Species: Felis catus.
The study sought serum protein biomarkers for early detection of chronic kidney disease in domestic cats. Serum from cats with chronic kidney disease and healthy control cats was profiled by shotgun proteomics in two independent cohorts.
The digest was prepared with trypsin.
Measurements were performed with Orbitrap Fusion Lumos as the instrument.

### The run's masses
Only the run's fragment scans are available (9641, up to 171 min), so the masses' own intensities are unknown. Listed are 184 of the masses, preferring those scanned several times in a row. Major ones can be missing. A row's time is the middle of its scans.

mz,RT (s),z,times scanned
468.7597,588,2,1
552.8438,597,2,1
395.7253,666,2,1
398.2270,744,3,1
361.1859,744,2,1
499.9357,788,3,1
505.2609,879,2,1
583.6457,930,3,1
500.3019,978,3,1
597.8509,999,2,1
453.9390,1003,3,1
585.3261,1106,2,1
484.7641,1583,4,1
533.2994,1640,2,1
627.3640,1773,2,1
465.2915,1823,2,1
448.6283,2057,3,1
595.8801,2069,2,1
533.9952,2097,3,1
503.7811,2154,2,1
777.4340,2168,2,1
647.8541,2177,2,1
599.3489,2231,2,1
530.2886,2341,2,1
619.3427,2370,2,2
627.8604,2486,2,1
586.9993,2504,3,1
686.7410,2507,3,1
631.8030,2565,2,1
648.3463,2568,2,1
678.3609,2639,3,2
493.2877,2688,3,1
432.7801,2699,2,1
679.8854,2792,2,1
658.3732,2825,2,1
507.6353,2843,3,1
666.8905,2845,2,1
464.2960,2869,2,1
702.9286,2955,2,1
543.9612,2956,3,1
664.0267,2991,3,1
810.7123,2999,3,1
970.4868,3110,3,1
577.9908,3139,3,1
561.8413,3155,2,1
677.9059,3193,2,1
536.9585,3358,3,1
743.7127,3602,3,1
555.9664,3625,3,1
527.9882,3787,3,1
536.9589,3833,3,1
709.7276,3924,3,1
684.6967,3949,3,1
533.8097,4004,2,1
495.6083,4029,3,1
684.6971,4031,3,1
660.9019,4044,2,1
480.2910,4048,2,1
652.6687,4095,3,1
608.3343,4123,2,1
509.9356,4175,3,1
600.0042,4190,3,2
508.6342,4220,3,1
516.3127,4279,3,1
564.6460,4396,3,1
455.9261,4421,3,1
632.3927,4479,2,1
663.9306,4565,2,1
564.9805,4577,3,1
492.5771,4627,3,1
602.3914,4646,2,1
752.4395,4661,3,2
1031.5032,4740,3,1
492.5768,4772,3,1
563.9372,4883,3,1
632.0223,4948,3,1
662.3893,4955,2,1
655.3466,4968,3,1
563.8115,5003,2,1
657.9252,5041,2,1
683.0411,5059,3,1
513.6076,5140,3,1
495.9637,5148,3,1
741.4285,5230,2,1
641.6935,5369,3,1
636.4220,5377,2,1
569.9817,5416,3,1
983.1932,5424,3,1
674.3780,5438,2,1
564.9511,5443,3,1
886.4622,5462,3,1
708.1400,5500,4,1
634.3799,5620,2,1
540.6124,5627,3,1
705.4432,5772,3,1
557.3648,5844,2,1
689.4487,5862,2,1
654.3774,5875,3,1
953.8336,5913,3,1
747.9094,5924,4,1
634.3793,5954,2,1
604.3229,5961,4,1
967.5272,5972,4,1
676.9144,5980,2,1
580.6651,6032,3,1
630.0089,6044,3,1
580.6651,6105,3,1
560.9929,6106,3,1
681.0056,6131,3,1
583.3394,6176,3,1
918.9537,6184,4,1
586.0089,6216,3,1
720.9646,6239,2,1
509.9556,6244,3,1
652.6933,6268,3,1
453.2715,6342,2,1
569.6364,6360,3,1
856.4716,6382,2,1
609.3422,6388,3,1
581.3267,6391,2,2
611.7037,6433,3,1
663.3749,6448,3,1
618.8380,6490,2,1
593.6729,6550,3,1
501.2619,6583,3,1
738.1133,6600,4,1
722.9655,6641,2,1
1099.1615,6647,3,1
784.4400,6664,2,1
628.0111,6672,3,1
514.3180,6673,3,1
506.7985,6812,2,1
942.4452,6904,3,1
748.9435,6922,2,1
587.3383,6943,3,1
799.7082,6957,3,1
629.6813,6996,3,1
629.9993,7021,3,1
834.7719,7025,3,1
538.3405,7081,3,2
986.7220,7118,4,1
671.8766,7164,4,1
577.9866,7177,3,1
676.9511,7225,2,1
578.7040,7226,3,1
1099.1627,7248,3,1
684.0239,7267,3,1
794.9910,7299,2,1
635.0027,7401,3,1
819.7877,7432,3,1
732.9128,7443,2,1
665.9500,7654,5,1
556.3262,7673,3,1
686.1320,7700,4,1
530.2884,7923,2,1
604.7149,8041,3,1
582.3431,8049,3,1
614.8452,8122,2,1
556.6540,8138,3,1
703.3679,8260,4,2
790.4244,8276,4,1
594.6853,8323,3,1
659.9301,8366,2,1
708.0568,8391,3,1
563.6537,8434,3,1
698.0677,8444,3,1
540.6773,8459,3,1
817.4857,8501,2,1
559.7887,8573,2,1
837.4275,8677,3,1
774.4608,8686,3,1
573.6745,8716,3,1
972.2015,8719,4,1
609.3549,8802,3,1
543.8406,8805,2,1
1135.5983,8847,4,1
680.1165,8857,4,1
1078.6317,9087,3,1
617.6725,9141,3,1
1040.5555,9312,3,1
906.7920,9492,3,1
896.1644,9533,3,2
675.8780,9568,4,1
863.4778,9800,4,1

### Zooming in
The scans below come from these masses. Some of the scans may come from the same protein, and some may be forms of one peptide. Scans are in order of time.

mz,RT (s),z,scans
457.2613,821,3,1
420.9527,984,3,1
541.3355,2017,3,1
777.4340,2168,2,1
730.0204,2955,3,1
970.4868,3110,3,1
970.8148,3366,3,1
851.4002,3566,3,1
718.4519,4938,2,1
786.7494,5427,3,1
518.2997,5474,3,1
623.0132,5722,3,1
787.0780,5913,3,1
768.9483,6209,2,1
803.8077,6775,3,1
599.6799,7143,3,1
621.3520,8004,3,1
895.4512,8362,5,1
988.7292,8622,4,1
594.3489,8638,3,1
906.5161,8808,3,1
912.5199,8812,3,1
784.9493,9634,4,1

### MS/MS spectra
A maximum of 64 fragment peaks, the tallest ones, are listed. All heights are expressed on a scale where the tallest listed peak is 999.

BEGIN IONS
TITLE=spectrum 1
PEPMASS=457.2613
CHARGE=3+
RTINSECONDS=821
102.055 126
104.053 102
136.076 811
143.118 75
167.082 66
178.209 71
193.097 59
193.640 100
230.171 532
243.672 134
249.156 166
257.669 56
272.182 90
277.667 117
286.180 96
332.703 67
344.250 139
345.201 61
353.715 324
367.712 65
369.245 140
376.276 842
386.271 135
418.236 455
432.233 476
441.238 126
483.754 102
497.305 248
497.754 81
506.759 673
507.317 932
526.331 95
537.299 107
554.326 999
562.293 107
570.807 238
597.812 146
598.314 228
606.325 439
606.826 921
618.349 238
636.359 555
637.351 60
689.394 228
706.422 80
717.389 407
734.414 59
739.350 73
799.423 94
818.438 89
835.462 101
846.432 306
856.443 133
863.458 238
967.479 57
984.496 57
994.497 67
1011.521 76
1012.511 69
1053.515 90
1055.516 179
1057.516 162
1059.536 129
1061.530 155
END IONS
Marked peaks: y(1) +K[TMT6plex] (376.276); y(2) +M (507.317); y(3) +E (636.359); y(4) +Y (799.423); y(5) +G (856.443); y(6) +Q (984.496); b(1) +[TMT6plex]-R (386.271); b(1) 2+ (193.640); b(2) 2+ +Q (257.669); b(3) 2+ +G (286.180); b(4) +Y (734.414); b(4) 2+ (367.712); b(5) +E (863.458); b(5) 2+ (432.233); b(6) +M (994.497); b(6) 2+ (497.754); y(3)-H2O (618.349); y(6)-NH3 (967.479); y(6)-H2O 2+ (483.754); b(2)-NH3 (497.305); b(2)-NH3 2+ (249.156); b(3)-NH3 (554.326); b(3)-NH3 2+ (277.667); b(4)-NH3 (717.389); b(5)-NH3 (846.432); a(4) (706.422); a(5) (835.462); E immonium (102.055); M immonium (104.053); Y immonium (136.076); cleaved tag (230.171)
Top hit: [TMT6plex]-RQGYEMK[TMT6plex]
Confidence in the match: 0.99
Protein: Alpha-2-macroglobulin (A2M, A0ABI7YCN6)

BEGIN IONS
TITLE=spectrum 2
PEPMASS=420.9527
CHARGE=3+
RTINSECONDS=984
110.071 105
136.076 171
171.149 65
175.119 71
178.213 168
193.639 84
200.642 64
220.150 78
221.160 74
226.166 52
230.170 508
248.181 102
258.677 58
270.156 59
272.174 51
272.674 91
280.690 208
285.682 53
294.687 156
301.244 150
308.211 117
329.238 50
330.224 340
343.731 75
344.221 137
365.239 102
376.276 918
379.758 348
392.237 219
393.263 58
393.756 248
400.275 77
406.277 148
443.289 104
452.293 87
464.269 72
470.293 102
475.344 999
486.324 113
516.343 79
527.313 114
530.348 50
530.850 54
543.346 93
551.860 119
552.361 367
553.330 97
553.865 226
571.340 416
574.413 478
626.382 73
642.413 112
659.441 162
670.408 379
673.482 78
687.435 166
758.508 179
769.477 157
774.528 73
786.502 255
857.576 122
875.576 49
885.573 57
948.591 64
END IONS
Marked peaks: y(1) +K[TMT6plex] (376.276); y(2) +V (475.344); y(3) +V (574.413); y(4) +V (673.482); y(5) +T (774.528); y(6) +T (875.576); b(1) 2+ +[TMT6plex]-R (193.639); b(3) 2+ +TT (294.687); b(4) +V (687.435); b(4) 2+ (344.221); b(5) +V (786.502); b(5) 2+ (393.756); b(6) +V (885.573); b(6) 2+ (443.289); b(2)-NH3 (470.293); b(3)-NH3 (571.340); b(3)-H2O 2+ (285.682); b(4)-NH3 (670.408); b(5)-NH3 (769.477); a(4) (659.441); a(5) (758.508); a(6) (857.576); cleaved tag (230.170)
Top hit: [TMT6plex]-RTTVVVK[TMT6plex]
Confidence in the match: 0.99
Protein: Alpha-2-macroglobulin (A2M, A0ABI7YCN6)

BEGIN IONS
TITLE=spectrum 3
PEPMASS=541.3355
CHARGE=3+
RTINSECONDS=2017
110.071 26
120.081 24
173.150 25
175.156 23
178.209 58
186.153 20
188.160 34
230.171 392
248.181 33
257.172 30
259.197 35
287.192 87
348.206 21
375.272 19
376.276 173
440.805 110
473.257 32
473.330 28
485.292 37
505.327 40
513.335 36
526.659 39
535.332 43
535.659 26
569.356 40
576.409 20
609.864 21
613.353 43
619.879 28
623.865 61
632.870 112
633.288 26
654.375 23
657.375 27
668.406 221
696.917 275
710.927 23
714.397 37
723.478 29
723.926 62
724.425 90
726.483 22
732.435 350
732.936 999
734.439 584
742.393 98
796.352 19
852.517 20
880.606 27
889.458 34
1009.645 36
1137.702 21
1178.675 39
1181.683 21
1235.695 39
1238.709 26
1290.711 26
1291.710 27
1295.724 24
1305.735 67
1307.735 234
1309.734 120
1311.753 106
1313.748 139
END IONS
Marked peaks: y(1) +K[TMT6plex] (376.276); y(3) +FK[TMT6plex] (880.606); y(3) 2+ (440.805); y(4) +E (1009.645); y(4) 2+ (505.327); y(5) +Q (1137.702); y(5) 2+ (569.356); y(6) 2+ +T (619.879); y(7) 2+ +P (668.406); b(1) +[TMT6plex]-G (287.192); b(3) +PT (485.292); b(4) +Q (613.353); b(5) +E (742.393); b(6) +F (889.458); b(7) 2+ +K[TMT6plex] (623.865); a(1) (259.197); a(5) (714.397); p-H2O 3+ (535.332); p-NH3 3+ (535.659); F immonium (120.081); cleaved tag (230.171)
Top hit: [TMT6plex]-GPTQEFK[TMT6plex]K[TMT6plex]
Confidence in the match: 0.99
Protein: Alpha-2-macroglobulin (A2M, A0ABI7YCN6)

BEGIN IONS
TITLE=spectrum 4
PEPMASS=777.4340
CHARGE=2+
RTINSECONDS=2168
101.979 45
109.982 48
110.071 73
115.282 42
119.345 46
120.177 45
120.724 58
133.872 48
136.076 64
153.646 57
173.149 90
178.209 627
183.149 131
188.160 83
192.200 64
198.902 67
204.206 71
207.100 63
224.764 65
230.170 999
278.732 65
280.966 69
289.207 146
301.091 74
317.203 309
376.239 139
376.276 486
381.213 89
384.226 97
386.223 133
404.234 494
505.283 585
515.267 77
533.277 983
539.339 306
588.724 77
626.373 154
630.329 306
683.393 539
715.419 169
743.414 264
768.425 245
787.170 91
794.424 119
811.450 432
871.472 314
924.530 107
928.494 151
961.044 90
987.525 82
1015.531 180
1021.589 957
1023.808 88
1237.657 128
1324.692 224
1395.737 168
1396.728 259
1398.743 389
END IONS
Marked peaks: y(1) +K[TMT6plex] (376.276); y(2) +Y (539.339); y(3) +S (626.373); y(4) +G (683.393); y(5) +Q (811.450); y(6) +I (924.530); y(7) +P (1021.589); y(9) +SE (1237.657); b(1) +[TMT6plex]-S (317.203); b(2) +S (404.234); b(3) +E (533.277); b(4) +P (630.329); b(5) +I (743.414); b(6) +Q (871.472); b(7) +G (928.494); b(8) +S (1015.531); y(5)-NH3 (794.424); b(2)-H2O (386.223); b(3)-H2O (515.267); a(1) (289.207); a(2) (376.239); a(3) (505.283); a(5) (715.419); a(8) (987.525); p-H2O 2+ (768.425); Y immonium (136.076); cleaved tag (230.170)
Top hit: [TMT6plex]-SSEPIQGSYK[TMT6plex]
Confidence in the match: 0.99
Protein: Alpha-2-macroglobulin (A2M, A0ABI7YCN6)

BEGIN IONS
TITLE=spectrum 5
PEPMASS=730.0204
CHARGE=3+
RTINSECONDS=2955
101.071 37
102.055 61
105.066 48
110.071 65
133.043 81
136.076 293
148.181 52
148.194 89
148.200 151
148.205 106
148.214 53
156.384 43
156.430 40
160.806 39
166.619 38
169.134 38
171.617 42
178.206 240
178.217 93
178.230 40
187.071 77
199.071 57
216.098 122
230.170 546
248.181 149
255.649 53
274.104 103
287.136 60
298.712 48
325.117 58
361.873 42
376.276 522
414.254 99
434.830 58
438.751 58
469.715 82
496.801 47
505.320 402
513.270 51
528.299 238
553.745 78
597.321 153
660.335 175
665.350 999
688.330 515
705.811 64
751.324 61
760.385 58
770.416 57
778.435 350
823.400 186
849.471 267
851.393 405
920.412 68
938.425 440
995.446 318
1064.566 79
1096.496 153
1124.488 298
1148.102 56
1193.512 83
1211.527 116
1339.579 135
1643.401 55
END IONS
Marked peaks: y(1) +K[TMT6plex] (376.276); y(2) +E (505.320); y(3) +C[Carbamidomethyl] (665.350); y(4) +I (778.435); y(5) +A (849.471); y(7) +SQ (1064.566); b(2) +[TMT6plex]-PS (414.254); b(3) +N (528.299); b(4) +C[Carbamidomethyl] (688.330); b(5) +Y (851.393); b(6) +S (938.425); b(7) +G (995.446); b(8) +E (1124.488); b(9) +S (1211.527); b(10) +Q (1339.579); b(6)-H2O (920.412); b(9)-H2O (1193.512); a(4) (660.335); a(5) (823.400); a(8) (1096.496); int. GE (187.071); int. SQ (216.098); int. SGE (274.104); int. SQA (287.136); Q immonium (101.071); E immonium (102.055); C(cam) immonium (133.043); Y immonium (136.076); cleaved tag (230.170)
Top hit: [TMT6plex]-PSNC[Carbamidomethyl]YSGESQAIC[Carbamidomethyl]EK[TMT6plex]
Confidence in the match: 0.99
Protein: Alpha-2-macroglobulin (A2M, A0ABI7YCN6)

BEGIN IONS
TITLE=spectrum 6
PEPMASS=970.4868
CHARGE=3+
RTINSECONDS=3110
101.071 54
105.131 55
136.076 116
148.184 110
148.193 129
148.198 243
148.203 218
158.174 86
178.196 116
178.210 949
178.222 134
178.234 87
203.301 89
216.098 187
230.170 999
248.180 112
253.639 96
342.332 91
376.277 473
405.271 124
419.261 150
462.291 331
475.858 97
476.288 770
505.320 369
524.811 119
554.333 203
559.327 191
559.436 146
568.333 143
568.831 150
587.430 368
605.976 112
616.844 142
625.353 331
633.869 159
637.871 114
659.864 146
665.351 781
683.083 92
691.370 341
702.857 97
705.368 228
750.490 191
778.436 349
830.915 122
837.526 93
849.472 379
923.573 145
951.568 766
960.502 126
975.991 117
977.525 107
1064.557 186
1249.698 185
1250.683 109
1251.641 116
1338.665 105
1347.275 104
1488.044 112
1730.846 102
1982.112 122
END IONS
Compared with scan 5, this peptide measures about 721.40 Da heavier. Shared peaks include that scan's y(1), y(2), y(3), y(4), y(5) and y(7). Moved by the same mass: scan 5's b(3) to 1249.698 (b(7) here).
Marked peaks: y(1) +K[TMT6plex] (376.277); y(2) +E (505.320); y(3) +C[Carbamidomethyl] (665.351); y(4) +I (778.436); y(5) +A (849.472); y(6) +Q (977.525); y(7) +S (1064.557); b(1) +[TMT6plex]-K[TMT6plex] (587.430); b(2) +Y (750.490); b(3) +S (837.526); b(4) +N (951.568); b(4) 2+ (476.288); b(5) 2+ +P (524.811); b(6) 2+ +S (568.333); b(7) +N (1249.698); b(7) 2+ (625.353); b(8) 2+ +C[Carbamidomethyl] (705.368); y(6)-NH3 (960.502); b(6)-H2O 2+ (559.327); b(7)-NH3 2+ (616.844); a(1) (559.436); a(4) (923.573); int. SQ (216.098); Q immonium (101.071); Y immonium (136.076); cleaved tag (230.170); b(6) 2+ M+1 (568.831)
Top hit: [TMT6plex]-K[TMT6plex]YSNPSNC[Carbamidomethyl]YSGESQAIC[Carbamidomethyl]EK[TMT6plex]
Confidence in the match: 0.99
Protein: Alpha-2-macroglobulin (A2M, A0ABI7YCN6)

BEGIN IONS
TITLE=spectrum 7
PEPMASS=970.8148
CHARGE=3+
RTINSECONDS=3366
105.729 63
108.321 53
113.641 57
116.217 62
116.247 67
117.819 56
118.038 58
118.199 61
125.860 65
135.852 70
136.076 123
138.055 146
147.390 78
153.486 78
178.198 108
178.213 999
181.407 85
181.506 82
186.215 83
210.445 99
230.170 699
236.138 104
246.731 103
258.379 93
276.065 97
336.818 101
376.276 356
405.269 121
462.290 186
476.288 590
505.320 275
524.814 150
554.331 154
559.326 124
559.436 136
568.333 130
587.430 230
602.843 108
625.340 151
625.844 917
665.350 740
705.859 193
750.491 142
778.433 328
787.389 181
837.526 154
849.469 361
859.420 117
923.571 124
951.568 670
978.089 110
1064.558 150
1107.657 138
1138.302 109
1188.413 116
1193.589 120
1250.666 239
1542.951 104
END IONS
Relative to scan 6, the neutral mass is about 0.98 Da heavier. The peaks in common include that scan's b(5) 2+, b(6) 2+, y(1), y(2), y(3), y(4), y(5) and y(7). Shifted by that mass, divided by the ion's charge: that scan's b(7) 2+ to 625.844, b(8) 2+ to 705.859.
Marked peaks: y(1) +K[TMT6plex] (376.276); y(2) +E (505.320); y(3) +C[Carbamidomethyl] (665.350); y(4) +I (778.433); y(5) +A (849.469); y(7) +SQ (1064.558); b(1) +[TMT6plex]-K[TMT6plex] (587.430); b(2) +Y (750.491); b(3) +S (837.526); b(4) +N (951.568); b(4) 2+ (476.288); b(5) 2+ +P (524.814); b(6) 2+ +S (568.333); b(7) 2+ +N[Deamidated] (625.844); b(8) 2+ +C[Carbamidomethyl] (705.859); b(9) 2+ +Y (787.389); b(11) 2+ +SG (859.420); b(6)-H2O 2+ (559.326); a(1) (559.436); a(4) (923.571); int. N[Deamidated]C[Carbamidomethyl] (276.065); Y immonium (136.076); cleaved tag (230.170)
Top hit: [TMT6plex]-K[TMT6plex]YSNPSN[Deamidated]C[Carbamidomethyl]YSGESQAIC[Carbamidomethyl]EK[TMT6plex]
Confidence in the match: 0.99
Protein: Alpha-2-macroglobulin (A2M, A0ABI7YCN6)

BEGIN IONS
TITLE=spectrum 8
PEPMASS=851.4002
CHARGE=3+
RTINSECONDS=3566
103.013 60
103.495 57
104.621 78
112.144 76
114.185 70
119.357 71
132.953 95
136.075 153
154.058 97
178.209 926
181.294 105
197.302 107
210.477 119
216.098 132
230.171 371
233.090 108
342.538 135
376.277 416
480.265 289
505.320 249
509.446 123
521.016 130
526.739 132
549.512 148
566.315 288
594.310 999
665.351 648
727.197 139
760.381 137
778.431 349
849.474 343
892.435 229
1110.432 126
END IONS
Against scan 6, the neutral mass is about 357.26 Da lighter. The peaks in common include scan 6's y(1), y(2), y(3), y(4) and y(5). Shifted by that mass: scan 6's b(3) to 480.265 (b(2) here), b(4) to 594.310 (b(3) here), b(7) to 892.435 (b(6) here).
Marked peaks: y(1) +K[TMT6plex] (376.277); y(2) +E (505.320); y(3) +C[Carbamidomethyl] (665.351); y(4) +I (778.431); y(5) +A (849.474); b(2) +[TMT6plex]-YS (480.265); b(3) +N (594.310); b(6) +PSN (892.435); b(5)-H2O (760.381); a(3) (566.315); int. SQ (216.098); Y immonium (136.075); cleaved tag (230.171)
Top hit: [TMT6plex]-YSNPSNC[Carbamidomethyl]YSGESQAIC[Carbamidomethyl]EK[TMT6plex]
Confidence in the match: 0.90
Protein: Alpha-2-macroglobulin (A2M, A0ABI7YCN6)

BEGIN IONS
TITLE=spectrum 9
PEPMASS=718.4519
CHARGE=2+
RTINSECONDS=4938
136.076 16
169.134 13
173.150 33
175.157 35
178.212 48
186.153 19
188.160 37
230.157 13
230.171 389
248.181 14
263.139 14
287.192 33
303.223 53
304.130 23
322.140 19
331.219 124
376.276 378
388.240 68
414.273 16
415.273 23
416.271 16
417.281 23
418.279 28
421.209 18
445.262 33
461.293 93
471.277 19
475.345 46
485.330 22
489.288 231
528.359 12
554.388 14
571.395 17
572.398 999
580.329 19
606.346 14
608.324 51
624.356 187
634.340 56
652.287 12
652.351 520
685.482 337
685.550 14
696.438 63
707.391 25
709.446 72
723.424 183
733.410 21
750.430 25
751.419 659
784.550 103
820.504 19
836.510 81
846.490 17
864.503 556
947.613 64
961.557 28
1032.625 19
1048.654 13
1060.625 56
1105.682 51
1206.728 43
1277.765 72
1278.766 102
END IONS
Marked peaks: y(1) +K[TMT6plex] (376.276); y(2) +V (475.345); y(3) +P (572.398); y(4) +L (685.482); y(5) +V (784.550); y(6) +Y (947.613); y(7) +T (1048.654); y(8) +G (1105.682); b(1) +[TMT6plex]-T (331.219); b(2) +G (388.240); b(3) +T (489.288); b(4) +Y (652.351); b(5) +V (751.419); b(6) +L (864.503); b(7) +P (961.557); b(8) +V (1060.625); y(3)-H2O (554.388); b(3)-H2O (471.277); b(4)-H2O (634.340); b(5)-H2O (733.410); b(6)-H2O (846.490); a(1) (303.223); a(3) (461.293); a(4) (624.356); a(5) (723.424); a(6) (836.510); a(8) (1032.625); p-H2O 2+ (709.446); int. YV (263.139); int. GTY-H2O (304.130); int. GTY (322.140); int. GTYV (421.209); Y immonium (136.076); cleaved tag (230.171)
Top hit: [TMT6plex]-TGTYVLPVK[TMT6plex]
Confidence in the match: 0.99
Protein: Alpha-2-macroglobulin (A2M, A0ABI7YCN6)

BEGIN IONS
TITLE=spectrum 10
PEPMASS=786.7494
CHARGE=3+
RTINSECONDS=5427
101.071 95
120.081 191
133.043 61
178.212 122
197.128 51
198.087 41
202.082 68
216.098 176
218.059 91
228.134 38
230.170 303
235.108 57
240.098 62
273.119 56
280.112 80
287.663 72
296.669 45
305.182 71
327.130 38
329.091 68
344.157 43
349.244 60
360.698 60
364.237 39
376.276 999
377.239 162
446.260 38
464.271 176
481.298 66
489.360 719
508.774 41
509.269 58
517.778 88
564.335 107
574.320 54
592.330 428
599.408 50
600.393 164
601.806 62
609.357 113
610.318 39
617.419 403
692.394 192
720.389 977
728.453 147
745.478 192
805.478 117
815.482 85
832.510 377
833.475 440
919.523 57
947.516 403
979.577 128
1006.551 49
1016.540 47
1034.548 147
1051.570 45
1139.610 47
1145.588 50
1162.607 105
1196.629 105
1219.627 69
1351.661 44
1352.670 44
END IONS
Marked peaks: y(1) +K[TMT6plex] (376.276); y(2) +I (489.360); y(3) +Q (617.419); y(4) +Q (745.478); y(5) +S (832.510); y(6) +F (979.577); y(7) +C[Carbamidomethyl] (1139.610); y(8) +G (1196.629); b(1) +[TMT6plex]-F (377.239); b(2) +S (464.271); b(3) +Q (592.330); b(4) +Q (720.389); b(5) +L (833.475); b(6) +N (947.516); b(7) +S (1034.548); b(8) +Q (1162.607); b(9) +G (1219.627); y(3)-H2O (599.408); y(3)-NH3 (600.393); y(4)-NH3 (728.453); y(5)-NH3 (815.482); b(2)-H2O (446.260); b(3)-H2O (574.320); b(7)-H2O (1016.540); b(8)-NH3 (1145.588); a(1) (349.244); a(3) (564.335); a(4) (692.394); a(5) (805.478); a(6) (919.523); a(7) (1006.551); int. SQ-H2O (198.087); int. NS (202.082); int. SQ (216.098); int. GC[Carbamidomethyl] (218.059); int. LN (228.134); int. FS (235.108); int. SQG (273.119); int. SQQ (344.157); Q immonium (101.071); F immonium (120.081); C(cam) immonium (133.043); cleaved tag (230.170)
Top hit: [TMT6plex]-FSQQLNSQGC[Carbamidomethyl]FSQQIK[TMT6plex]
Confidence in the match: 0.99
Protein: Alpha-2-macroglobulin (A2M, A0ABI7YCN6)

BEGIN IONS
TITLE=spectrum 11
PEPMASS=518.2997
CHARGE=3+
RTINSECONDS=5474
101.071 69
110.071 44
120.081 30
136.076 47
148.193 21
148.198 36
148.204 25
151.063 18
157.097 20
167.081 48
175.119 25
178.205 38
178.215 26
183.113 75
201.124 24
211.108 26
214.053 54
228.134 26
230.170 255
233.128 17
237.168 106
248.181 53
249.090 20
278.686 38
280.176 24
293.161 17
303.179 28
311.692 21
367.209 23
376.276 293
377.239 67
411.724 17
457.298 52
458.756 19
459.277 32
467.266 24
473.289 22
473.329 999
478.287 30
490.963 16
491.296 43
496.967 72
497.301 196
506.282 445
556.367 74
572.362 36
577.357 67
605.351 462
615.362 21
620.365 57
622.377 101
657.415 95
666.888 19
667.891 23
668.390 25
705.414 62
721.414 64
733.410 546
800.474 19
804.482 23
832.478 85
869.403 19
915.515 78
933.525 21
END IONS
Marked peaks: y(1) +K[TMT6plex] (376.276); y(2) +P (473.329); y(2) 2+ (237.168); y(3) +M[Oxidation] (620.365); y(4) +T (721.414); b(1) +[TMT6plex]-F (377.239); b(2) +E (506.282); b(3) +V (605.351); b(4) +Q (733.410); b(5) +V (832.478); b(6) +T (933.525); y(3)-CH4SO (556.367); y(4)-CH4SO (657.415); b(6)-H2O (915.515); a(2) (478.287); a(3) (577.357); a(4) (705.414); a(5) (804.482); p-CH4SO 3+ (496.967); int. VT-H2O (183.113); int. VT (201.124); int. VQ (228.134); int. TM[Oxidation] (249.090); Q immonium (101.071); F immonium (120.081); cleaved tag (230.170)
Top hit: [TMT6plex]-FEVQVTM[Oxidation]PK[TMT6plex]
Confidence in the match: 0.99
Protein: Alpha-2-macroglobulin (A2M, A0ABI7YCN6)

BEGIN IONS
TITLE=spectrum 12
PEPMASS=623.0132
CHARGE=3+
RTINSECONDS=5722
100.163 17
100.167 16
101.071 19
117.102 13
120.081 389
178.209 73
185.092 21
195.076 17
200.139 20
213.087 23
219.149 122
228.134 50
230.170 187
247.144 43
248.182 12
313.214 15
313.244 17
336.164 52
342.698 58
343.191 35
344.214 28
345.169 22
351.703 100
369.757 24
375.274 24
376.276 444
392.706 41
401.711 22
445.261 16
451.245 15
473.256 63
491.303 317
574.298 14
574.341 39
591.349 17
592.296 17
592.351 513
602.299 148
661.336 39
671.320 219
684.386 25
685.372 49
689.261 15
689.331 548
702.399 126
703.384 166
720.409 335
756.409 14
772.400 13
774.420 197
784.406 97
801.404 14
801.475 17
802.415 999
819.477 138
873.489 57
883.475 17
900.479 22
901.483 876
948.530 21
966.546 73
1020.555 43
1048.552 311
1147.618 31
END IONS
Marked peaks: y(1) +K[TMT6plex] (376.276); y(2) +D (491.303); y(3) +T (592.351); y(4) +Q (720.409); y(5) +V (819.477); y(6) +F (966.546); b(1) +[TMT6plex]-N (344.214); b(2) +E (473.256); b(3) +E (602.299); b(4) +S (689.331); b(5) +L (802.415); b(6) +V (901.483); b(7) +F (1048.552); b(8) +V (1147.618); y(3)-H2O (574.341); y(4)-H2O (702.399); y(4)-NH3 (703.384); y(4)-H2O 2+ (351.703); y(5)-H2O (801.475); y(6)-H2O (948.530); b(4)-H2O (671.320); b(5)-H2O (784.406); b(6)-H2O (883.475); a(2) (445.261); a(3) (574.298); a(4) (661.336); a(5) (774.420); a(6) (873.489); a(7) (1020.555); int. VQ-CO (200.139); int. VF-CO (219.149); int. VQ (228.134); int. VF (247.144); Q immonium (101.071); F immonium (120.081); cleaved tag (230.170)
Top hit: [TMT6plex]-NEESLVFVQTDK[TMT6plex]
Confidence in the match: 0.99
Protein: Alpha-2-macroglobulin (A2M, A0ABI7YCN6)

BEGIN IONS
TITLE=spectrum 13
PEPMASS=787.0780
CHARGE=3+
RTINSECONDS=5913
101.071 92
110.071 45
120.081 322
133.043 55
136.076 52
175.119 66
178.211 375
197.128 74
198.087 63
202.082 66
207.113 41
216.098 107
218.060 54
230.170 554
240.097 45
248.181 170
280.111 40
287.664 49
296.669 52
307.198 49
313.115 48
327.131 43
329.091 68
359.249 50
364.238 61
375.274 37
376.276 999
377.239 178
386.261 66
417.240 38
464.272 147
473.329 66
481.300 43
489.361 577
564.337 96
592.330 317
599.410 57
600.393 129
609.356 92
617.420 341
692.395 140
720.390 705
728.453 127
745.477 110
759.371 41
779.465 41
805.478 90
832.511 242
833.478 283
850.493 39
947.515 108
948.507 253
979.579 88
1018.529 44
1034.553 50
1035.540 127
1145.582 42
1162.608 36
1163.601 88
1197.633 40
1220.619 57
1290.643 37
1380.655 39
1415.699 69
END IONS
Relative to scan 10, this peptide measures about 0.99 Da heavier. The peaks in common include scan 10's b(4), b(5), y(1), y(2), y(3), y(4), y(5) and y(6). Moved by the same mass: scan 10's b(6) to 948.507, b(7) to 1035.540, b(8) to 1163.601, b(9) to 1220.619.
Marked peaks: y(1) +K[TMT6plex] (376.276); y(2) +I (489.361); y(3) +Q (617.420); y(4) +Q (745.477); y(5) +S (832.511); y(6) +F (979.579); b(1) +[TMT6plex]-F (377.239); b(2) +S (464.272); b(3) +Q (592.330); b(4) +Q (720.390); b(5) +L (833.478); b(6) +N[Deamidated] (948.507); b(7) +S (1035.540); b(8) +Q (1163.601); b(9) +G (1220.619); b(10) +C[Carbamidomethyl] (1380.655); y(1)-NH3 (359.249); y(3)-H2O (599.410); y(3)-NH3 (600.393); y(4)-NH3 (728.453); b(8)-H2O (1145.582); a(3) (564.337); a(4) (692.395); a(5) (805.478); int. SQ-H2O (198.087); int. SQ (216.098); int. GC[Carbamidomethyl] (218.060); Q immonium (101.071); F immonium (120.081); C(cam) immonium (133.043); cleaved tag (230.170)
Top hit: [TMT6plex]-FSQQLN[Deamidated]SQGC[Carbamidomethyl]FSQQIK[TMT6plex]
Confidence in the match: 0.65
Alternatives: [TMT6plex]-FSQQLNSQ[Deamidated]GC[Carbamidomethyl]FSQQIK[TMT6plex] - 0.35
The site of the modification is ambiguous.
Protein: Alpha-2-macroglobulin (A2M, A0ABI7YCN6)

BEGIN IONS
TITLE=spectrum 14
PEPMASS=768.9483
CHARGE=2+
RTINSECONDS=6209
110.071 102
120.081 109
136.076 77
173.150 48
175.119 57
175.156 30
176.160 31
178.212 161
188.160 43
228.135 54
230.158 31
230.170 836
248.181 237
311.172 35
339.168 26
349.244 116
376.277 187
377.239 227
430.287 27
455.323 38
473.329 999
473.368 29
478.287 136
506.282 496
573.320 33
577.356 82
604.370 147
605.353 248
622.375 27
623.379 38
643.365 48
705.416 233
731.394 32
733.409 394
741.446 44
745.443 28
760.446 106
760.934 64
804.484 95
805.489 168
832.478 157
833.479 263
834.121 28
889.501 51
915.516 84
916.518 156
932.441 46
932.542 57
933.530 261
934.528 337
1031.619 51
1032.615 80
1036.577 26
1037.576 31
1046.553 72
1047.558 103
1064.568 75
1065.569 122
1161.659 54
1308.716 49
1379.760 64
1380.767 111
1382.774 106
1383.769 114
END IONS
Compared with scan 11, the neutral mass is about 16.00 Da lighter. Recurring here: scan 11's b(1), b(2), b(3), b(4), b(5), b(6), y(1) and y(2). Moved by the same mass: scan 11's y(3) to 604.370, y(4) to 705.416.
Marked peaks: y(1) +K[TMT6plex] (376.277); y(2) +P (473.329); y(3) +M (604.370); y(4) +T (705.416); y(5) +V (804.484); y(6) +Q (932.542); y(7) +V (1031.619); b(1) +[TMT6plex]-F (377.239); b(2) +E (506.282); b(3) +V (605.353); b(4) +Q (733.409); b(5) +V (832.478); b(6) +T (933.530); b(7) +M (1064.568); b(6)-H2O (915.516); b(7)-H2O (1046.553); a(1) (349.244); a(2) (478.287); a(3) (577.356); a(7) (1036.577); int. VQ (228.135); F immonium (120.081); cleaved tag (230.170); a(7) M+1 (1037.576)
Top hit: [TMT6plex]-FEVQVTMPK[TMT6plex]
Confidence in the match: 0.99
Protein: Alpha-2-macroglobulin (A2M, A0ABI7YCN6)

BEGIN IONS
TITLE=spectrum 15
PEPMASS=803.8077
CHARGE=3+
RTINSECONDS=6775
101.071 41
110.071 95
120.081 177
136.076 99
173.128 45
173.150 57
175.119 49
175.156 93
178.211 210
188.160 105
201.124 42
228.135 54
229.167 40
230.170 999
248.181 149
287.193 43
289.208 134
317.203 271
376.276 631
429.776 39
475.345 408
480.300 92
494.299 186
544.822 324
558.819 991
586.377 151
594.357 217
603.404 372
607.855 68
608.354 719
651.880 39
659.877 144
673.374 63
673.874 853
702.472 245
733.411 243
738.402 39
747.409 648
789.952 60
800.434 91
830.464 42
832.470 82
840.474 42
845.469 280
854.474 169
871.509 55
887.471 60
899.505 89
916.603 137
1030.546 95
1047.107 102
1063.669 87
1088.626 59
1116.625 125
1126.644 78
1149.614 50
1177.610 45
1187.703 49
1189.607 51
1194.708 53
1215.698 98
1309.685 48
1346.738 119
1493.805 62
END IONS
Marked peaks: y(1) +K[TMT6plex] (376.276); y(2) +V (475.345); y(3) +Q (603.404); y(4) +V (702.472); y(6) +LT (916.603); y(7) +F (1063.669); y(8) +M (1194.708); y(14) 2+ (1047.107); b(1) +[TMT6plex]-S (317.203); b(4) 2+ +PSK[TMT6plex] (429.776); b(5) 2+ +E (494.299); b(6) +E (1116.625); b(6) 2+ (558.819); b(7) +V (1215.698); b(7) 2+ (608.354); b(8) +M (1346.738); b(8) 2+ (673.874); b(9) +F (1493.805); b(9) 2+ (747.409); b(11) 2+ +LT (854.474); y(3)-NH3 (586.377); b(9)-H2O 2+ (738.402); b(11)-H2O 2+ (845.469); a(1) (289.208); a(7) (1187.703); int. TV-CO (173.128); int. TV (201.124); int. VQ (228.135); int. PSK[TMT6plex]EE (800.434); int. PSK[TMT6plex]EEV (899.505); Q immonium (101.071); F immonium (120.081); cleaved tag (230.170)
Top hit: [TMT6plex]-SPSK[TMT6plex]EEVMFLTVQVK[TMT6plex]
Confidence in the match: 0.99
Protein: Alpha-2-macroglobulin (A2M, A0ABI7YCN6)

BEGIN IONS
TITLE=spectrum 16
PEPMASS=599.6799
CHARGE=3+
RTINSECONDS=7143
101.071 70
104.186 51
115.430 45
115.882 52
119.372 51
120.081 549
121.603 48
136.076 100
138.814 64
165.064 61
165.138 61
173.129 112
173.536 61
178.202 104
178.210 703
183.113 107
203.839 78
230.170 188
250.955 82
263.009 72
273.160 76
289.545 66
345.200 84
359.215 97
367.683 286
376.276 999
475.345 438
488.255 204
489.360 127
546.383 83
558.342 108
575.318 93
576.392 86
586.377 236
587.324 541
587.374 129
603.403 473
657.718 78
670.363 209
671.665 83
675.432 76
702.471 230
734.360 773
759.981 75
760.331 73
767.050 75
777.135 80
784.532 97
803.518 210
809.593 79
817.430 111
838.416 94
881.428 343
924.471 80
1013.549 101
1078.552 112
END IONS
Relative to scan 15, the neutral mass is about 612.38 Da lighter. Recurring here: scan 15's y(1), y(2), y(3) and y(4). Shifted by that mass: that scan's b(8) to 734.360 (b(4) here), b(9) to 881.428 (b(5) here).
Marked peaks: y(1) +K[TMT6plex] (376.276); y(2) +V (475.345); y(3) +Q (603.403); y(4) +V (702.471); y(5) +T (803.518); b(1) +[TMT6plex]-E (359.215); b(2) +E (488.255); b(3) +V (587.324); b(4) +M[Oxidation] (734.360); b(5) +F (881.428); y(3)-NH3 (586.377); b(4)-CH4SO (670.363); b(5)-CH4SO (817.430); Q immonium (101.071); F immonium (120.081); cleaved tag (230.170)
Top hit: [TMT6plex]-EEVM[Oxidation]FLTVQVK[TMT6plex]
Confidence in the match: 0.99
Protein: Alpha-2-macroglobulin (A2M, A0ABI7YCN6)

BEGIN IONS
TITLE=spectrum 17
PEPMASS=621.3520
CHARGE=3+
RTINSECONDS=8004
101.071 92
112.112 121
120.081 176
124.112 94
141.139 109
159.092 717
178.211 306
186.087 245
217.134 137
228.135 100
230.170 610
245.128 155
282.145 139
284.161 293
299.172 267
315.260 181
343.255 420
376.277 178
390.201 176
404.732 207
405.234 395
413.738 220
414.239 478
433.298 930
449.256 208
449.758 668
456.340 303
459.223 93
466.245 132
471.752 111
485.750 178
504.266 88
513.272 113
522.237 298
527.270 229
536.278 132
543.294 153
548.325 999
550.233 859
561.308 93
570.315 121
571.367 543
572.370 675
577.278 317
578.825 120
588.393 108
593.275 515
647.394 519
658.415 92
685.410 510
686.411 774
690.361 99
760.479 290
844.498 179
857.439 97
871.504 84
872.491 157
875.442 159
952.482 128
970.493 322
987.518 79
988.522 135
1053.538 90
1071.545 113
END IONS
Marked peaks: y(1) +K[TMT6plex] (376.277); y(2) +G (433.298); y(3) +D (548.325); y(4) +V (647.394); y(5) +L (760.479); b(2) +QG (186.087); b(3) +I (299.172); b(5) +PF (543.294); b(6) +F (690.361); b(8) +GQ (875.442); y(6)-NH3 (871.504); b(3)-NH3 (282.145); b(8)-H2O (857.439); a(1) (101.071); int. PFFGQ (577.278); F immonium (120.081); cleaved tag (230.170)
Top hit: QGIPFFGQVQLVDGK[TMT6plex]
Confidence in the match: 0.99
Protein: Alpha-2-macroglobulin (A2M, A0ABI7YCN6)

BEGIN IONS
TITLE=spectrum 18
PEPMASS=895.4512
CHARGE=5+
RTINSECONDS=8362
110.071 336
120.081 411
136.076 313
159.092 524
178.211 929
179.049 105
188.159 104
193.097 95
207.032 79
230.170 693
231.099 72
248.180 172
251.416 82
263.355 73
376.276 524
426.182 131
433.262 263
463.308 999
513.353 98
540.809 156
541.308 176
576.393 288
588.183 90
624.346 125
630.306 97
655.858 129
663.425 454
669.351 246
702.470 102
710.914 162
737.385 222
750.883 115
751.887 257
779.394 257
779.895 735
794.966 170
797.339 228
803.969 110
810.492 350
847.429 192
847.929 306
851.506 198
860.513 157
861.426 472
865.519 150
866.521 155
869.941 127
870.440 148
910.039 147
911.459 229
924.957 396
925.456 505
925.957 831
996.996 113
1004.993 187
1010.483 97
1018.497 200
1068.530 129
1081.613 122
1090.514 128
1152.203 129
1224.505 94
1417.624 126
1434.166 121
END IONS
Marked peaks: y(1) +K[TMT6plex] (376.276); y(2) +S (463.308); y(3) +L (576.393); y(4) +S (663.425); y(5) +F (810.492); b(3) +[TMT6plex]-YK[TMT6plex]D (865.519); b(3) 2+ (433.262); b(5) 2+ +QS (540.809); b(7) 2+ +PC[Carbamidomethyl] (669.351); b(8) 2+ +Y (750.883); b(9) 2+ +G (779.394); b(11) 2+ +YQ (924.957); H immonium (110.071); F immonium (120.081); Y immonium (136.076); W immonium (159.092); cleaved tag (230.170); b(5) 2+ M+1 (541.308); b(9) 2+ M+1 (779.895); b(3) M+1 (866.521); b(11) 2+ M+1 (925.456); b(11) 2+ M+2 (925.957)
Top hit: [TMT6plex]-YK[TMT6plex]DQSPC[Carbamidomethyl]YGYQWVSAENEEAYHTANLVFSLSK[TMT6plex] isolated at M+1
Confidence in the match: 0.90
Protein: Alpha-2-macroglobulin (A2M, A0ABI7YCN6)

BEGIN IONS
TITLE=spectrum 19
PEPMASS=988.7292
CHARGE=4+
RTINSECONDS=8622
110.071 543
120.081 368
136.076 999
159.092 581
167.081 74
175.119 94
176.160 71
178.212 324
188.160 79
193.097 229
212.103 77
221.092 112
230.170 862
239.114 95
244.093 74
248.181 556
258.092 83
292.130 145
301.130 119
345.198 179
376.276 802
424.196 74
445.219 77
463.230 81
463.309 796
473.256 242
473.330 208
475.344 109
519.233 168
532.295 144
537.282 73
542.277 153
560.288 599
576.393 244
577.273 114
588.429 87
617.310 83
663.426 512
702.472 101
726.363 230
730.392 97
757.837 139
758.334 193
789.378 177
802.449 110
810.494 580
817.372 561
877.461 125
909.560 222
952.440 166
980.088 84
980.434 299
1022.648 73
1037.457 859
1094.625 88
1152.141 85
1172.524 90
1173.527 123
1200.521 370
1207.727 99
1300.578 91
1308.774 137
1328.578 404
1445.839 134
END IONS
Marked peaks: y(1) +K[TMT6plex] (376.276); y(2) +S (463.309); y(3) +L (576.393); y(4) +S (663.426); y(5) +F (810.494); y(6) +V (909.560); y(7) +L (1022.648); y(9) +AN (1207.727); y(10) +T (1308.774); y(11) +H (1445.839); b(1) +[TMT6plex]-D (345.198); b(2) +Q (473.256); b(3) +S (560.288); b(5) +PC[Carbamidomethyl] (817.372); b(6) +Y (980.434); b(7) +G (1037.457); b(8) +Y (1200.521); b(9) +Q (1328.578); b(3)-H2O (542.277); a(3) (532.295); a(5) (789.378); a(6) (952.440); a(8) (1172.524); a(9) (1300.578); int. YG-CO (193.097); int. YG (221.092); int. HT (239.114); int. EN (244.093); int. PC[Carbamidomethyl] (258.092); int. YQ (292.130); int. YH (301.130); int. HTAN (424.196); int. YQWV (577.273); H immonium (110.071); F immonium (120.081); Y immonium (136.076); W immonium (159.092); cleaved tag (230.170); a(8) M+1 (1173.527)
Top hit: [TMT6plex]-DQSPC[Carbamidomethyl]YGYQWVSAENEEAYHTANLVFSLSK[TMT6plex]
Confidence in the match: 0.99
Protein: Alpha-2-macroglobulin (A2M, A0ABI7YCN6)

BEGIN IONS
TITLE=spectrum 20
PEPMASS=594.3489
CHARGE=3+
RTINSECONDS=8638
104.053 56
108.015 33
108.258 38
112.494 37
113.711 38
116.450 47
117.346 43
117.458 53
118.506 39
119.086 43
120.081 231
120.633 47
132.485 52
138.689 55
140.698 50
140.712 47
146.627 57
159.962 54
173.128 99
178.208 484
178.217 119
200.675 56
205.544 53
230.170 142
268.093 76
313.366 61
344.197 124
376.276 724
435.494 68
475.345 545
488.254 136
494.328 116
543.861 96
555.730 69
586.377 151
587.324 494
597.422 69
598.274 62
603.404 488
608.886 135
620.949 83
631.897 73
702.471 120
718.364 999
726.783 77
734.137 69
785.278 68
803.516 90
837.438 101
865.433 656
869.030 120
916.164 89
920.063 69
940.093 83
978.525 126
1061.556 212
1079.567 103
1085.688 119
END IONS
Against scan 16, the neutral mass is about 15.99 Da lighter. The peaks in common include scan 16's b(2), b(3), y(1), y(2), y(3), y(4) and y(5). Moved by the same mass: scan 16's b(4) to 718.364, b(5) to 865.433.
Marked peaks: y(1) +K[TMT6plex] (376.276); y(2) +V (475.345); y(3) +Q (603.404); y(4) +V (702.471); y(5) +T (803.516); b(2) +[TMT6plex]-EE (488.254); b(3) +V (587.324); b(4) +M (718.364); b(5) +F (865.433); b(6) +L (978.525); b(7) +T (1079.567); y(3)-NH3 (586.377); b(7)-H2O (1061.556); a(5) (837.438); M immonium (104.053); F immonium (120.081); cleaved tag (230.170)
Top hit: [TMT6plex]-EEVMFLTVQVK[TMT6plex]
Confidence in the match: 0.99
Protein: Alpha-2-macroglobulin (A2M, A0ABI7YCN6)

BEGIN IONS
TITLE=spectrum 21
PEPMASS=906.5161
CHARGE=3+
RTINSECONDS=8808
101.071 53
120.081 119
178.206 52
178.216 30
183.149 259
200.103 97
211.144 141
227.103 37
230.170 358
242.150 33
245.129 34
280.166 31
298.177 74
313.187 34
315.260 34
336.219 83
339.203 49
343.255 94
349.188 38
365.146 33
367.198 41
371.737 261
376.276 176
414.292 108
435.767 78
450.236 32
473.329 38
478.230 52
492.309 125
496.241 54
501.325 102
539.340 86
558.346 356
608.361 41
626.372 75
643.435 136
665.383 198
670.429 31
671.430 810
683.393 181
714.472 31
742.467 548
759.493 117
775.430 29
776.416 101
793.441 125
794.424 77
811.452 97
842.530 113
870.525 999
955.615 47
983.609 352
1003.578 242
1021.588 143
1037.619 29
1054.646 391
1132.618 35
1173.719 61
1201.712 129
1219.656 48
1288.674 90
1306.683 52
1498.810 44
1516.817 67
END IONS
Marked peaks: nothing assigned
Top hit: not identified

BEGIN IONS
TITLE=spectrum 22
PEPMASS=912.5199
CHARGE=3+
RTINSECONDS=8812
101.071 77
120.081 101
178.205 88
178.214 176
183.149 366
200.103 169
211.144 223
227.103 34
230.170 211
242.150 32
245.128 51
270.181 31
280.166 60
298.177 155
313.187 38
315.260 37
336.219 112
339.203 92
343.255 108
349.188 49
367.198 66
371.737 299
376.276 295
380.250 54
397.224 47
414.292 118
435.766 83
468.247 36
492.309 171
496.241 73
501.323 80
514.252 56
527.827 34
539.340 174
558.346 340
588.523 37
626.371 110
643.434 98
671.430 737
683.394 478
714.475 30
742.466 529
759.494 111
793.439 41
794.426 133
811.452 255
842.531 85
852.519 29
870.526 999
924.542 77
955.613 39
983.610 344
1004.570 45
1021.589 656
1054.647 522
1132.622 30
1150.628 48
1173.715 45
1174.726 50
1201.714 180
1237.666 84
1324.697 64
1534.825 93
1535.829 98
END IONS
Compared with scan 4, the neutral mass is about 1181.68 Da heavier. Shared peaks include scan 4's y(1), y(2), y(3), y(4), y(5), y(6), y(7) and y(9).
Marked peaks: y(1) +K[TMT6plex] (376.276); y(2) +Y (539.340); y(3) +S (626.371); y(4) +G (683.394); y(5) +Q (811.452); y(6) +I (924.542); y(7) +P (1021.589); y(8) +E (1150.628); y(9) +S (1237.666); y(10) +S (1324.697); y(12) +PL (1534.825); b(1) +[TMT6plex]-L (343.255); b(2) +A (414.292); b(3) +S (501.323); b(4) +G (558.346); b(5) +L (671.430); b(6) +A (742.466); b(7) +Q (870.526); b(8) +L (983.610); b(9) +A (1054.647); b(10) +F (1201.714); y(5)-H2O (793.439); y(5)-NH3 (794.426); y(5)-H2O 2+ (397.224); y(7)-NH3 (1004.570); y(8)-H2O (1132.622); b(7)-H2O (852.519); a(1) (315.260); a(5) (643.434); a(6) (714.475); a(7) (842.531); a(8) (955.613); a(10) (1173.715); int. PL-CO (183.149); int. AQ (200.103); int. PL (211.144); int. EP (227.103); int. QL (242.150); int. FP (245.128); int. PLS-H2O (280.166); int. PLS (298.177); int. LAQ (313.187); int. PIQ (339.203); int. EPIQ (468.247); int. PLSSE (514.252); Q immonium (101.071); F immonium (120.081); cleaved tag (230.170); a(10) M+1 (1174.726); y(12) M+1 (1535.829)
Top hit: [TMT6plex]-LASGLAQLAFPLSSEPIQGSYK[TMT6plex]
Confidence in the match: 0.99
Protein: Alpha-2-macroglobulin (A2M, A0ABI7YCN6)

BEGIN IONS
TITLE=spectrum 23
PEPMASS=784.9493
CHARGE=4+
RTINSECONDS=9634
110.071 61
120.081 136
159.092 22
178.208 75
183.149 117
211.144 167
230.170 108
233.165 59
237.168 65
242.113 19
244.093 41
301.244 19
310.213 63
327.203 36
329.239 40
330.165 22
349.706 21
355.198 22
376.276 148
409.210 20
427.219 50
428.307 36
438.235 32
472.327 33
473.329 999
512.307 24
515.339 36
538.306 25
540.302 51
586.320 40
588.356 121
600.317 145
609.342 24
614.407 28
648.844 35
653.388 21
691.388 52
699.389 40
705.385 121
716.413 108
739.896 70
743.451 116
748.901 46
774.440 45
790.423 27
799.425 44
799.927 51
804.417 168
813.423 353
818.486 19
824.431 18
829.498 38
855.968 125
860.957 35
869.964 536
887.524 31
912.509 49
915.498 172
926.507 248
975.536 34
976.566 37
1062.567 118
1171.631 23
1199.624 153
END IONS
Marked peaks: y(1) +K[TMT6plex] (376.276); y(2) +P (473.329); y(2) 2+ (237.168); y(3) +D (588.356); y(4) +Q (716.413); y(5) +I (829.498); y(6) +F (976.566); b(1) +[TMT6plex]-V (329.239); b(2) +V (428.307); b(3) +S (515.339); b(5) +LD (743.451); b(7) +GN[Deamidated] (915.498); b(8) +F (1062.567); b(9) +H (1199.624); b(9) 2+ (600.317); b(10) 2+ +P (648.844); b(11) 2+ +L (705.385); b(12) 2+ +S (748.901); b(13) 2+ +E (813.423); b(14) 2+ +L (869.964); b(15) 2+ +I (926.507); y(4)-NH3 (699.389); y(4)-H2O 2+ (349.706); b(12)-H2O 2+ (739.896); b(13)-H2O 2+ (804.417); b(14)-H2O 2+ (860.957); a(1) (301.244); a(9) (1171.631); int. PL-CO (183.149); int. PL (211.144); int. QD (244.093); int. PLV (310.213); int. LSE (330.165); int. PLSE (427.219); int. PLSEL (540.302); int. PLSELI (653.388); H immonium (110.071); F immonium (120.081); cleaved tag (230.170)
Top hit: [TMT6plex]-VVSLDGN[Deamidated]FHPLSELIPLVFIQDPK[TMT6plex]
Confidence in the match: 0.98
Protein: Alpha-2-macroglobulin (A2M, A0ABI7YCN6)

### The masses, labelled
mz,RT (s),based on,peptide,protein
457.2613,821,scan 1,[TMT6plex]-RQGYEMK[TMT6plex],A2M
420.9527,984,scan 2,[TMT6plex]-RTTVVVK[TMT6plex],A2M
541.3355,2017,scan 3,[TMT6plex]-GPTQEFK[TMT6plex]K[TMT6plex],A2M
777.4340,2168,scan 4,[TMT6plex]-SSEPIQGSYK[TMT6plex],A2M
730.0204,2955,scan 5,[TMT6plex]-PSNC[Carbamidomethyl]YSGESQAIC[Carbamidomethyl]EK[TMT6plex],A2M
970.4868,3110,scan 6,[TMT6plex]-K[TMT6plex]YSNPSNC[Carbamidomethyl]YSGESQAIC[Carbamidomethyl]EK[TMT6plex],A2M
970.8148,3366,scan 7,[TMT6plex]-K[TMT6plex]YSNPSN[Deamidated]C[Carbamidomethyl]YSGESQAIC[Carbamidomethyl]EK[TMT6plex],A2M
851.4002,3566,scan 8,[TMT6plex]-YSNPSNC[Carbamidomethyl]YSGESQAIC[Carbamidomethyl]EK[TMT6plex],A2M
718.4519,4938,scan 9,[TMT6plex]-TGTYVLPVK[TMT6plex],A2M
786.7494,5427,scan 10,[TMT6plex]-FSQQLNSQGC[Carbamidomethyl]FSQQIK[TMT6plex],A2M
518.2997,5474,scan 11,[TMT6plex]-FEVQVTM[Oxidation]PK[TMT6plex],A2M
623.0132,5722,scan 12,[TMT6plex]-NEESLVFVQTDK[TMT6plex],A2M
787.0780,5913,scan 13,[TMT6plex]-FSQQLN[Deamidated]SQGC[Carbamidomethyl]FSQQIK[TMT6plex] (site uncertain),A2M
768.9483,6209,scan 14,[TMT6plex]-FEVQVTMPK[TMT6plex],A2M
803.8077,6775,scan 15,[TMT6plex]-SPSK[TMT6plex]EEVMFLTVQVK[TMT6plex],A2M
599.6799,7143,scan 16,[TMT6plex]-EEVM[Oxidation]FLTVQVK[TMT6plex],A2M
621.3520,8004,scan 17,QGIPFFGQVQLVDGK[TMT6plex],A2M
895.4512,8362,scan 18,[TMT6plex]-YK[TMT6plex]DQSPC[Carbamidomethyl]YGYQWVSAENEEAYHTANLVFSLSK[TMT6plex] isolated at M+1,A2M
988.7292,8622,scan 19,[TMT6plex]-DQSPC[Carbamidomethyl]YGYQWVSAENEEAYHTANLVFSLSK[TMT6plex],A2M
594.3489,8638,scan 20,[TMT6plex]-EEVMFLTVQVK[TMT6plex],A2M
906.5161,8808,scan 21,unlabelled,-
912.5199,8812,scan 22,[TMT6plex]-LASGLAQLAFPLSSEPIQGSYK[TMT6plex],A2M
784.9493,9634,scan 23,[TMT6plex]-VVSLDGN[Deamidated]FHPLSELIPLVFIQDPK[TMT6plex],A2M

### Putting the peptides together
- Scans 1, 2, 3, 4, 5, 6, 7, 8, 9, 10, 11, 12, 13, 14, 15, 16, 17, 18, 19, 20, 22 and 23: 18 peptides of Alpha-2-macroglobulin (A2M, A0ABI7YCN6). These scans cover residues 83-124, 137-160, 172-193, 218-226, 260-294, 302-308, 350-364, 414-445 and 497-505 of its 1464 residues.